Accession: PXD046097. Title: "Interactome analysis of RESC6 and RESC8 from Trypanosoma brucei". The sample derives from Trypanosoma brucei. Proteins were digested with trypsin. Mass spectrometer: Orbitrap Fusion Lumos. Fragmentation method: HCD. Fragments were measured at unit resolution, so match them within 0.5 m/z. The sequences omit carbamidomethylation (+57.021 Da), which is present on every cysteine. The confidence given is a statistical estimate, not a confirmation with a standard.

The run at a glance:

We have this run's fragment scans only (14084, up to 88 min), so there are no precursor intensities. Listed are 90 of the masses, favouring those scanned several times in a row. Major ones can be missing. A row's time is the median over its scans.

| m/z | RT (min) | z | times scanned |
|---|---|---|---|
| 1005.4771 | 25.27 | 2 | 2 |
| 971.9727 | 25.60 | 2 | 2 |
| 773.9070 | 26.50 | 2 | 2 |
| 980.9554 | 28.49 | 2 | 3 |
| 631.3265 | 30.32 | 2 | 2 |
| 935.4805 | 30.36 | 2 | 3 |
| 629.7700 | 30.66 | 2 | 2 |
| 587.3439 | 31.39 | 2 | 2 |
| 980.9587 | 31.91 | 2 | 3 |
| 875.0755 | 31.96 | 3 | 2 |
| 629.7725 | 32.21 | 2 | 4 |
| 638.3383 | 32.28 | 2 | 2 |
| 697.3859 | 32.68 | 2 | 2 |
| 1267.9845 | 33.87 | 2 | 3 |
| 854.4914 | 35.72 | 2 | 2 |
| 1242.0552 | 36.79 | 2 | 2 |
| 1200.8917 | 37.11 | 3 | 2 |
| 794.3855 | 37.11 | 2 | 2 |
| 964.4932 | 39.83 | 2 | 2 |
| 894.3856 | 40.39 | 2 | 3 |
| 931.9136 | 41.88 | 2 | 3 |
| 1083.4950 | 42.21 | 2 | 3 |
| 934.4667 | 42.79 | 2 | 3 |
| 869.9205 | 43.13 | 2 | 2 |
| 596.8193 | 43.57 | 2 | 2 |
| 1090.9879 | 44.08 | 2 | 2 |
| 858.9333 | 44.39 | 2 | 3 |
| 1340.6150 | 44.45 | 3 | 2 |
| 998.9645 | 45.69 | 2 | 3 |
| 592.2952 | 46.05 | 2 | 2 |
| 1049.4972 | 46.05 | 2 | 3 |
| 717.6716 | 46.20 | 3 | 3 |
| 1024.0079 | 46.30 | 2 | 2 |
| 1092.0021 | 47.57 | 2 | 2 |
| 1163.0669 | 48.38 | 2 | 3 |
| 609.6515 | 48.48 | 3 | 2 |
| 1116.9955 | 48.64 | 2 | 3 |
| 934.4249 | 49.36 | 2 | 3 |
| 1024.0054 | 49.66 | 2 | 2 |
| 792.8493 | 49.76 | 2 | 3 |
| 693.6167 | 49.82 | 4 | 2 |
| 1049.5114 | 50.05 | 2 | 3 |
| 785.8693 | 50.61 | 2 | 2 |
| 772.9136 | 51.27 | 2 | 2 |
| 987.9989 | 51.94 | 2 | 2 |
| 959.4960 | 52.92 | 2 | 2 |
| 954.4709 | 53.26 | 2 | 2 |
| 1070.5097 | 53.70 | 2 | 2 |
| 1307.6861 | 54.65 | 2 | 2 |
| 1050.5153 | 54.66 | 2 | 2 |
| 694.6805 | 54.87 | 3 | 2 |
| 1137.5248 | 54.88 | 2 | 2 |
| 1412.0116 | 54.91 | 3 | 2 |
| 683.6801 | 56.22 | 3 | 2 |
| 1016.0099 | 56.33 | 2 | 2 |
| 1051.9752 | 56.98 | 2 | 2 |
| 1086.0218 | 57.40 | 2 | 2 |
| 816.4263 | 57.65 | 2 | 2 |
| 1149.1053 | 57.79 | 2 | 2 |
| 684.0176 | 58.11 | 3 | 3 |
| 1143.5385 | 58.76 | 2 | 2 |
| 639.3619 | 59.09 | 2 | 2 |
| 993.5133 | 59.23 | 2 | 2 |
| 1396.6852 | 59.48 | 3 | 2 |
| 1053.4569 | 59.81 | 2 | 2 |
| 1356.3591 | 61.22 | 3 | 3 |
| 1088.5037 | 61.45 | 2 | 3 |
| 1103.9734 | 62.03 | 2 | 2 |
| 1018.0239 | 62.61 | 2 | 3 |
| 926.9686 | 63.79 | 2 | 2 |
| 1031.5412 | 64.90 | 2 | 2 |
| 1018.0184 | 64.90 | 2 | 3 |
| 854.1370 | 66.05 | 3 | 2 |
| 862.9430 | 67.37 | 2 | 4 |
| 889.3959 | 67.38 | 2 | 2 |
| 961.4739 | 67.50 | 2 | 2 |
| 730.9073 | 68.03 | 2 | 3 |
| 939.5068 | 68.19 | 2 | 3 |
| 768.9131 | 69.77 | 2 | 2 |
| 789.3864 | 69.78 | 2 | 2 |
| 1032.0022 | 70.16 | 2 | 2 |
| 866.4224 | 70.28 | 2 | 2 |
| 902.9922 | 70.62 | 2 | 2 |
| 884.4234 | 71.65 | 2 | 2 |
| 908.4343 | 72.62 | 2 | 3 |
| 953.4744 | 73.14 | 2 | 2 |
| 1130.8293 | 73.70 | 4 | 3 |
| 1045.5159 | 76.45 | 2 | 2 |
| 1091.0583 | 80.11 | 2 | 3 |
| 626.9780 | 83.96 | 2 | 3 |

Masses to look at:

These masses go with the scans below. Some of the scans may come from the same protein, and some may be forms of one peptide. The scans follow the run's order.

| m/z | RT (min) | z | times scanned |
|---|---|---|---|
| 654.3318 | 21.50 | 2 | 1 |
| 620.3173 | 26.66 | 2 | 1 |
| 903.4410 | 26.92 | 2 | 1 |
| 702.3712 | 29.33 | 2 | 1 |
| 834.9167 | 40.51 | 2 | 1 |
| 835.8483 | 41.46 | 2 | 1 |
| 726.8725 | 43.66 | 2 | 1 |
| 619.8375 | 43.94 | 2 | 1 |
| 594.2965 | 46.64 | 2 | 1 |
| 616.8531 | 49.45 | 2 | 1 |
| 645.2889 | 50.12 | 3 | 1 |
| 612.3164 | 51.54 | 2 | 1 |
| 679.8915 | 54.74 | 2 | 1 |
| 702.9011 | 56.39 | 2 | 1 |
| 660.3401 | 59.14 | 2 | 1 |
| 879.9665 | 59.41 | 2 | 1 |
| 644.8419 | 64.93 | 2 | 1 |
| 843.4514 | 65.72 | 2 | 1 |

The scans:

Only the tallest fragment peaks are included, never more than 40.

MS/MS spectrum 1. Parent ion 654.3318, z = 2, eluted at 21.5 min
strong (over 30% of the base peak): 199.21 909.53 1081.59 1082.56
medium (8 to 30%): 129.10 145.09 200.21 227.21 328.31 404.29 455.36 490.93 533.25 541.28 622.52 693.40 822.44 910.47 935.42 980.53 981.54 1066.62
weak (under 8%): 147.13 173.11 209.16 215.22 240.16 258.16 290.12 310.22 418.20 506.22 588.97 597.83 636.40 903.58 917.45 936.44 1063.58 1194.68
Shortlist:
- IITASECEKEK [0.99]
Peak assignments: 147.13 (y1+), 404.29 (y3+), 533.25 (y4+), 693.40 (y5+), 822.44 (y6+), 909.53 (y7+), 455.36 (y7++), 980.53 (y8+), 490.93 (y8++), 1081.59 (y9+), 541.28 (y9++), 1194.68 (y10+), 597.83 (y10++), 227.21 (b2+), 328.31 (b3+), 129.10 (y1-H2O+), 258.16 (y2-H2O+), 1063.58 (y9-H2O+), 588.97 (y10-H2O++), 209.16 (b2-H2O+), 310.22 (b3-H2O+), 199.21 (a2+), 910.47 (y7+ isotope), 981.54 (y8+ isotope), 1082.56 (y9+ isotope)

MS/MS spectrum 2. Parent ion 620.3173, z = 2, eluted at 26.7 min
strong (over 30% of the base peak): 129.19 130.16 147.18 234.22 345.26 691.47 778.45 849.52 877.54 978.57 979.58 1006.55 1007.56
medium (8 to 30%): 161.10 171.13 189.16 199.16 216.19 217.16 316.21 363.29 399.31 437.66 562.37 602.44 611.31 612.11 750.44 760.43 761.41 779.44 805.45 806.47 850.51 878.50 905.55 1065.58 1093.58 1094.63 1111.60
Shortlist:
- RLEYESVESK [0.99]
Peak assignments: 147.18 (y1+), 234.22 (y2+), 363.29 (y3+), 399.31 (b3+), 562.37 (b4+), 691.47 (b5+), 778.45 (b6+), 877.54 (b7+), 1006.55 (b8+), 1093.58 (b9+), 216.19 (y2-H2O+), 345.26 (y3-H2O+), 760.43 (b6-H2O+), 129.19 (a1+), 750.44 (a6+), 1065.58 (y9-H2O+ or a9+), 611.31 (prec-H2O++), 779.44 (b6+ isotope), 878.50 (b7+ isotope), 1007.56 (b8+ isotope), 1094.63 (b9+ isotope)

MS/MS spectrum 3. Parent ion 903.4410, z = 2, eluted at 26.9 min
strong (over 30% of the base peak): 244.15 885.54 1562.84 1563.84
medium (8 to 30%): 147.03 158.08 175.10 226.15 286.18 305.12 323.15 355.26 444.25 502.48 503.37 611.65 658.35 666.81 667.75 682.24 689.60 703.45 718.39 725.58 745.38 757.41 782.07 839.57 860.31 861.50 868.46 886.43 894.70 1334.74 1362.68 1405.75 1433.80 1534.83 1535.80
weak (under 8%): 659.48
Shortlist:
- TNEERDDKGGFIAEPK [0.90]
Peak assignments: 147.03 (y1+), 244.15 (y2+), 444.25 (y4+), 666.81 (y12++), 745.38 (b6+), 860.31 (b7+), 1362.68 (b12+), 1433.80 (b13+), 1562.84 (b14+), 782.07 (b14++), 226.15 (y2-H2O+), 355.26 (y3-H2O+), 1405.75 (a13+), 894.70 (prec-H2O++), 861.50 (b7+ isotope), 1563.84 (b14+ isotope)

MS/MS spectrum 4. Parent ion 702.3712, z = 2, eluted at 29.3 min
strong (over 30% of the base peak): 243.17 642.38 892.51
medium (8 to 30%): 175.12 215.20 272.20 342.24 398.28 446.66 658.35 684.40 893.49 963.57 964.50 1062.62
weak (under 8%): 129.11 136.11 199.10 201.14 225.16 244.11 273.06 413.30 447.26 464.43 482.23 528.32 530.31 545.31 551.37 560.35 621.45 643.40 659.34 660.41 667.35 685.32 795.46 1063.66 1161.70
Shortlist:
- LEVVAPHQEEPR [0.99]
Peak assignments: 175.12 (y1+), 272.20 (y2+), 530.31 (y4+), 658.35 (y5+), 795.46 (y6+), 398.28 (y6++), 892.51 (y7+), 446.66 (y7++), 963.57 (y8+), 482.23 (y8++), 1062.62 (y9+), 1161.70 (y10+), 243.17 (b2+), 342.24 (b3+), 225.16 (b2-H2O+), 215.20 (a2+), 413.30 (a4+), 659.34 (y5+ isotope), 893.49 (y7+ isotope), 964.50 (y8+ isotope), 1063.66 (y9+ isotope)

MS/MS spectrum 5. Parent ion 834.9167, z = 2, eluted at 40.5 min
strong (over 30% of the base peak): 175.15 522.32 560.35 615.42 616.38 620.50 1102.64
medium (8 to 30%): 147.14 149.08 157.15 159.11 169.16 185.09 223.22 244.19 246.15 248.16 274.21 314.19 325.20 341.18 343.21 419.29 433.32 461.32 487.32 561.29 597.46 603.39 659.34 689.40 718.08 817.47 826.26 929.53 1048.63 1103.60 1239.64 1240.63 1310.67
Shortlist:
- FSPSGTYNSIPVGSQK [0.90]
Peak assignments: 147.14 (y1+), 615.42 (y6+), 929.53 (y9+), 718.08 (y14++), 314.19 (b3-H2O+), 419.29 (y4+ or b4+), 597.46 (y11++ or y6-H2O+), 826.26 (prec-H2O++), 616.38 (y6+ isotope)

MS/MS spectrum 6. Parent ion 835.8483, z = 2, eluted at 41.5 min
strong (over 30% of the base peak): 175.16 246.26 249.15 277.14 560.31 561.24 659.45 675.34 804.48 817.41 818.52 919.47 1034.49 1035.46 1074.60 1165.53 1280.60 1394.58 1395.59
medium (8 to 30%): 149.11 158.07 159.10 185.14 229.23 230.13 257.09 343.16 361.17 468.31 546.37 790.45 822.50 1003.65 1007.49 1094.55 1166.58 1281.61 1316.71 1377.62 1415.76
Shortlist:
- YLNDMDDEEELER [0.99]
Peak assignments: 175.16 (y1+), 546.37 (y4+), 675.34 (y5+), 804.48 (y6+), 919.47 (y7+), 1034.49 (y8+), 1165.53 (y9+), 1280.60 (y10+), 1394.58 (y11+), 277.14 (b2+), 158.07 (y1-NH3+), 1377.62 (y11-NH3+), 249.15 (a2+), 1035.46 (y8+ isotope), 1166.58 (y9+ isotope), 1281.61 (y10+ isotope), 1395.59 (y11+ isotope)

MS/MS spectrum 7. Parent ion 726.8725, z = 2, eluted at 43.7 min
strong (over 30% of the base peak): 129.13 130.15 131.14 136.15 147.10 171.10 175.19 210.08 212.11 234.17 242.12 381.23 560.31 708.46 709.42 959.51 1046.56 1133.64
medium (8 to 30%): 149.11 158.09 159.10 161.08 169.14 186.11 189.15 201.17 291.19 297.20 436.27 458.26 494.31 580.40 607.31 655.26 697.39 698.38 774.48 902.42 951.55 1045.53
Shortlist:
- TSANQTQDLIFSK [0.99]
Peak assignments: 147.10 (y1+), 234.17 (y2+), 381.23 (y3+), 494.31 (y4+), 607.31 (y5+), 951.55 (y8+), 189.15 (b2+), 959.51 (b9+), 129.13 (y1-H2O+), 171.10 (b2-H2O+), 242.12 (b3-H2O+), 161.08 (a2+)

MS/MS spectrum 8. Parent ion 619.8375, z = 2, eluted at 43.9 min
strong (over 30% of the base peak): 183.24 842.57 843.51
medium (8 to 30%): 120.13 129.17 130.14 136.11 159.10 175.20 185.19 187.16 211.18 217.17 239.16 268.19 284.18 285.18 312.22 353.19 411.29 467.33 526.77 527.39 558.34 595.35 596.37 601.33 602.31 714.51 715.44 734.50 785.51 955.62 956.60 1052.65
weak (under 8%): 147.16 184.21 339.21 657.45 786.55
Shortlist:
- DAPIGAGVFVHR [0.99]
Peak assignments: 175.20 (y1+), 312.22 (y2+), 411.29 (y3+), 558.34 (y4+), 657.45 (y5+), 714.51 (y6+), 785.51 (y7+), 842.57 (y8+), 955.62 (y9+), 1052.65 (y10+), 526.77 (y10++), 187.16 (b2+), 284.18 (b3+), 159.10 (a2+), 120.13 (F immonium), 715.44 (y6+ isotope), 786.55 (y7+ isotope), 843.51 (y8+ isotope), 956.60 (y9+ isotope)

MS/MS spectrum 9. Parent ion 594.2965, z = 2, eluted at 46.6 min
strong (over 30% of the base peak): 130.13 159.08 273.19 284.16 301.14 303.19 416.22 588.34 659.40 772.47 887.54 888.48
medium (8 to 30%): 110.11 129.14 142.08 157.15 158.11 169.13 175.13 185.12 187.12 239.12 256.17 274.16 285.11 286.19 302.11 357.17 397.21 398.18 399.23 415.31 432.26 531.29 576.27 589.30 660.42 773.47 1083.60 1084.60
Shortlist:
- NWDLAGVEQR [0.99]
Peak assignments: 175.13 (y1+), 303.19 (y2+), 432.26 (y3+), 531.29 (y4+), 588.34 (y5+), 659.40 (y6+), 772.47 (y7+), 887.54 (y8+), 301.14 (b2+), 416.22 (b3+), 157.15 (y1-H2O+), 158.11 (y1-NH3+), 286.19 (y2-NH3+), 415.31 (y3-NH3+), 284.16 (b2-NH3+), 398.18 (b3-H2O+), 399.23 (b3-NH3+), 273.19 (a2+), 159.08 (W immonium), 589.30 (y5+ isotope), 660.42 (y6+ isotope), 773.47 (y7+ isotope), 888.48 (y8+ isotope)

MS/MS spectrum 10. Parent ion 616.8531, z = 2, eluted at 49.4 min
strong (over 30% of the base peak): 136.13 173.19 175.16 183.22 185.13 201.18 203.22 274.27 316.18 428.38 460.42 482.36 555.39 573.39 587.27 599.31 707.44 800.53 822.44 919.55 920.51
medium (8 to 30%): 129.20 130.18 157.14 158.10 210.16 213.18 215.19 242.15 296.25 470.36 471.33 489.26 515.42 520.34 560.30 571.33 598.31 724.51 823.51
Shortlist:
- TTMVATLSPLAK [0.90]
Peak assignments: 428.38 (y4+), 515.42 (y5+), 800.53 (y8+), 203.22 (b2+), 129.20 (y1-H2O+), 130.18 (y1-NH3+), 185.13 (b2-H2O+), 316.18 (b3-H2O+), 175.16 (a2+)

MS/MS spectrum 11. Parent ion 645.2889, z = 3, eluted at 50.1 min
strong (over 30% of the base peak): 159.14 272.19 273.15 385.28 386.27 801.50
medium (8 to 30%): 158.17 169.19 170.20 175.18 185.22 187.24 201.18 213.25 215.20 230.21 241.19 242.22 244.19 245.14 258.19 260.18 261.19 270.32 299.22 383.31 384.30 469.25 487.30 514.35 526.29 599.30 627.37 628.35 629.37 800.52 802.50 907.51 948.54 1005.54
Shortlist:
- WAYYNDTLDYDMHVK [0.90]
Peak assignments: 383.31 (y3+), 514.35 (y4+), 907.51 (y7+), 258.19 (b2+), 230.21 (a2+), 159.14 (W immonium)

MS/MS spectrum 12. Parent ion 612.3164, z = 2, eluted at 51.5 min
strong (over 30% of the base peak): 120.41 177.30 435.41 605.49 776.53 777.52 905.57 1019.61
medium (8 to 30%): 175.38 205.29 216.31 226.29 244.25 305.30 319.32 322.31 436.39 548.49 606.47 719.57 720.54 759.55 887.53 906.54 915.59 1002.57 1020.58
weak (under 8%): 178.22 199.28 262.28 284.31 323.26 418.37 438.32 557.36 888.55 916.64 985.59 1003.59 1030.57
Shortlist:
- GFNEGNGLLFR [0.99]
Peak assignments: 175.38 (y1+), 322.31 (y2+), 435.41 (y3+), 548.49 (y4+), 605.49 (y5+), 719.57 (y6+), 776.53 (y7+), 905.57 (y8+), 1019.61 (y9+), 205.29 (b2+), 319.32 (b3+), 305.30 (y2-NH3+), 418.37 (y3-NH3+), 759.55 (y7-NH3+), 887.53 (y8-H2O+), 1002.57 (y9-NH3+), 177.30 (a2+), 120.41 (F immonium), 436.39 (y3+ isotope), 606.47 (y5+ isotope), 720.54 (y6+ isotope), 777.52 (y7+ isotope), 906.54 (y8+ isotope), 1003.59 (y9-NH3+ isotope), 1020.58 (y9+ isotope)

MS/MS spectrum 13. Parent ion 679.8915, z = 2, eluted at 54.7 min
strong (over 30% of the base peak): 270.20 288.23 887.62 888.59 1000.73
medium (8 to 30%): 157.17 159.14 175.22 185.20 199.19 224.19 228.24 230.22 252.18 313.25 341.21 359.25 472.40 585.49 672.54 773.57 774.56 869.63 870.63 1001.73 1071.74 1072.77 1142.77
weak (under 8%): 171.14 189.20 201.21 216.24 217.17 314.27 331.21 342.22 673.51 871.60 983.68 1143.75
Shortlist:
- ESAAINTSLLALR [0.99]
Peak assignments: 175.22 (y1+), 585.49 (y5+), 672.54 (y6+), 773.57 (y7+), 887.62 (y8+), 1000.73 (y9+), 1071.74 (y10+), 1142.77 (y11+), 217.17 (b2+), 157.17 (y1-H2O+), 869.63 (y8-H2O+), 870.63 (y8-NH3+), 199.19 (b2-H2O+), 341.21 (b4-H2O+), 189.20 (a2+), 331.21 (a4+), 270.20 (b3-H2O+ or y2-H2O+), 288.23 (b3+ or y2+), 359.25 (b4+ or y3+), 472.40 (y4+ or b5+), 673.51 (y6+ isotope), 774.56 (y7+ isotope), 871.60 (y8-NH3+ isotope), 888.59 (y8+ isotope), 1001.73 (y9+ isotope), 1072.77 (y10+ isotope), 1143.75 (y11+ isotope)

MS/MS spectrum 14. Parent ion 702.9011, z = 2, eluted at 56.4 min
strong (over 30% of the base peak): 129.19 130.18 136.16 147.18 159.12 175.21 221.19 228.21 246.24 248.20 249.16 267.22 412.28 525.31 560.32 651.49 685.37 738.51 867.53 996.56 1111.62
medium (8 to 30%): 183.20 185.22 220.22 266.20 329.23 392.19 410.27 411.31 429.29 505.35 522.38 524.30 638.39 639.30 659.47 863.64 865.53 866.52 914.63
Shortlist:
- QHYLLVEYLVK [0.99]
Peak assignments: 147.18 (y1+), 246.24 (y2+), 522.38 (y4+), 651.49 (y5+), 863.64 (y7+), 266.20 (b2+), 429.29 (b3+), 129.19 (y1-H2O+), 130.18 (y1-NH3+), 228.21 (y2-H2O+), 505.35 (y4-NH3+), 248.20 (b2-H2O+), 249.16 (b2-NH3+), 411.31 (b3-H2O+), 412.28 (b3-NH3+), 524.30 (b4-H2O+), 525.31 (b4-NH3+), 638.39 (b5-NH3+), 865.53 (b7-H2O+), 136.16 (Y immonium)

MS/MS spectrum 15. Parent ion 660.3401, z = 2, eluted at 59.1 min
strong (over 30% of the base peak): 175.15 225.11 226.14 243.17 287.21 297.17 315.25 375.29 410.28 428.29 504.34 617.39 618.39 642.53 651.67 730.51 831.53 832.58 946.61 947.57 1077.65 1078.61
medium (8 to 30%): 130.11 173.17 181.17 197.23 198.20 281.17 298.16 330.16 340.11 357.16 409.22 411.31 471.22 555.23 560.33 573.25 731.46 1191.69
Shortlist:
- QNMDTLLESLR [0.99]
Peak assignments: 175.15 (y1+), 375.29 (y3+), 504.34 (y4+), 617.39 (y5+), 730.51 (y6+), 831.53 (y7+), 946.61 (y8+), 1077.65 (y9+), 1191.69 (y10+), 243.17 (b2+), 225.11 (b2-H2O+), 357.16 (b3-NH3+), 471.22 (b4-H2O+), 573.25 (b5-NH3+), 651.67 (prec-H2O++), 618.39 (y5+ isotope), 731.46 (y6+ isotope), 832.58 (y7+ isotope), 947.57 (y8+ isotope), 1078.61 (y9+ isotope)

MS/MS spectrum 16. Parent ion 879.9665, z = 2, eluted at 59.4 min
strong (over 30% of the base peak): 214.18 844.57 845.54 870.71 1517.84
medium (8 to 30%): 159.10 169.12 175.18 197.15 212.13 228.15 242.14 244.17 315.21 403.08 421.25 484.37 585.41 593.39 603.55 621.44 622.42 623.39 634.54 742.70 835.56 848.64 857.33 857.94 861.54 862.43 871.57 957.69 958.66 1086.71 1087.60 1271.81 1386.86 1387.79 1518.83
Shortlist:
- QIMDGQELPAGVVVFR [0.98]
Peak assignments: 175.18 (y1+), 421.25 (y3+), 844.57 (y8+), 957.69 (y9+), 1086.71 (y10+), 1271.81 (y12+), 1386.86 (y13+), 1517.84 (y14+), 242.14 (b2+), 214.18 (a2+), 870.71 (prec-H2O++), 845.54 (y8+ isotope), 958.66 (y9+ isotope), 1087.60 (y10+ isotope), 1387.79 (y13+ isotope), 1518.83 (y14+ isotope)

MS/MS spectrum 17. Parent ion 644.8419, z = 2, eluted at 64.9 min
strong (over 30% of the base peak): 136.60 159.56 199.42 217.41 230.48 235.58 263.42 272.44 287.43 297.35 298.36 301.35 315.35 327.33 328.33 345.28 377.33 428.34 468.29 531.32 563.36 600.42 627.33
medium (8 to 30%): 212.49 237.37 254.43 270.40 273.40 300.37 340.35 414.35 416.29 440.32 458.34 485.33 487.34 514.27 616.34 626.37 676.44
Shortlist: no confident match

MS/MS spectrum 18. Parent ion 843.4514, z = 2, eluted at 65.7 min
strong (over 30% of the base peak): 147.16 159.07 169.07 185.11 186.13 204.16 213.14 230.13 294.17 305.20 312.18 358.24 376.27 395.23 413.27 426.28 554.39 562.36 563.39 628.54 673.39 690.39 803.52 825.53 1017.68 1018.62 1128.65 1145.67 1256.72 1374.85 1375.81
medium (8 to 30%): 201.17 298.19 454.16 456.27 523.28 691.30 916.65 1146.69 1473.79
Shortlist:
- DPVTQQTLLQWATGK [0.99]
Peak assignments: 147.16 (y1+), 204.16 (y2+), 305.20 (y3+), 376.27 (y4+), 562.36 (y5+), 690.39 (y6+), 803.52 (y7+), 916.65 (y8+), 1017.68 (y9+), 1145.67 (y10+), 1374.85 (y12+), 1473.79 (y13+), 213.14 (b2+), 312.18 (b3+), 413.27 (b4+), 673.39 (y6-NH3+), 294.17 (b3-H2O+), 395.23 (b4-H2O+), 523.28 (b5-H2O+), 185.11 (a2+), 159.07 (W immonium), 563.39 (y5+ isotope), 1018.62 (y9+ isotope), 1146.69 (y10+ isotope), 1375.81 (y12+ isotope)

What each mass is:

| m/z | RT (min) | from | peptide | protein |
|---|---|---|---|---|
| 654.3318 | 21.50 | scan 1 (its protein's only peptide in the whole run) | IITASECEKEK | Uncharacterized protein (Q386N5) (rests on one peptide) |
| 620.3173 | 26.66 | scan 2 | RLEYESVESK | Uncharacterized protein (Q38BH6) |
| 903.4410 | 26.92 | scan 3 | TNEERDDKGGFIAEPK | Tb08.26A17.630 |
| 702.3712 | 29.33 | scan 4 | LEVVAPHQEEPR | Tb07.21H15.560 |
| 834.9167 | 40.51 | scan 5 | FSPSGTYNSIPVGSQK | Dynein heavy chain, putative (Q38B68) |
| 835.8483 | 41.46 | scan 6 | YLNDMDDEEELER | Tb07.21H15.560 |
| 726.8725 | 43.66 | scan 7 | TSANQTQDLIFSK | Dynein heavy chain, putative (Q38B68) |
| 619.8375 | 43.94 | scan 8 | DAPIGAGVFVHR | Tb07.21H15.560 |
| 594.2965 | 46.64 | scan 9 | NWDLAGVEQR | Uncharacterized protein (Q38BH6) |
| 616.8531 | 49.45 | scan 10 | TTMVATLSPLAK | Tb08.26A17.630 |
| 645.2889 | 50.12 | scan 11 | WAYYNDTLDYDMHVK | Calpain-like protein, putative (Q4GYZ5) |
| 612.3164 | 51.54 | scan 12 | GFNEGNGLLFR | Calpain-like protein, putative (Q4GYZ5) |
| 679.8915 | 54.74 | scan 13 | ESAAINTSLLALR | Tb08.26A17.630 |
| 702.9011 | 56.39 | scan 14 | QHYLLVEYLVK | Tb07.21H15.560 |
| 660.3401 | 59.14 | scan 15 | QNMDTLLESLR | Tb08.26A17.630 |
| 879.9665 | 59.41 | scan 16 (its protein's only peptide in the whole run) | QIMDGQELPAGVVVFR | Tb05.6E7.560 (rests on one peptide) |
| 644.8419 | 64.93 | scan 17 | unlabelled | - |
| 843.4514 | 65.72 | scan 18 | DPVTQQTLLQWATGK | Tb07.21H15.560 |

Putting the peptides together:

- Scans 2 and 9: 2 peptides of Uncharacterized protein (Tb10.70.3010, Q38BH6). These scans cover residues 34-43 and 52-61 of its 120 residues.
- Scans 3, 10, 13 and 15: 4 peptides of Kinesin-like protein (Tb08.26A17.630, Q57XC6). These scans cover residues 3-18, 380-392, 447-458 and 509-519 of its 750 residues.
- Scans 4, 6, 8, 14 and 18: 5 peptides of Phosphatidylinositol 4-phosphate 5-kinase (Tb07.21H15.560, Q57XR1). These scans cover residues 63-75, 81-106, 380-391 and 426-437 of its 823 residues.
- Scans 5 and 7: 2 peptides of Dynein heavy chain, putative (Tb10.70.1720, Q38B68). These scans cover residues 2142-2154 and 3789-3804 of its 4142 residues.
- Scans 11 and 12: 2 peptides of Calpain-like protein, putative (TB927.1.2260, Q4GYZ5). These scans cover residues 27-37 and 46-60 of its 129 residues.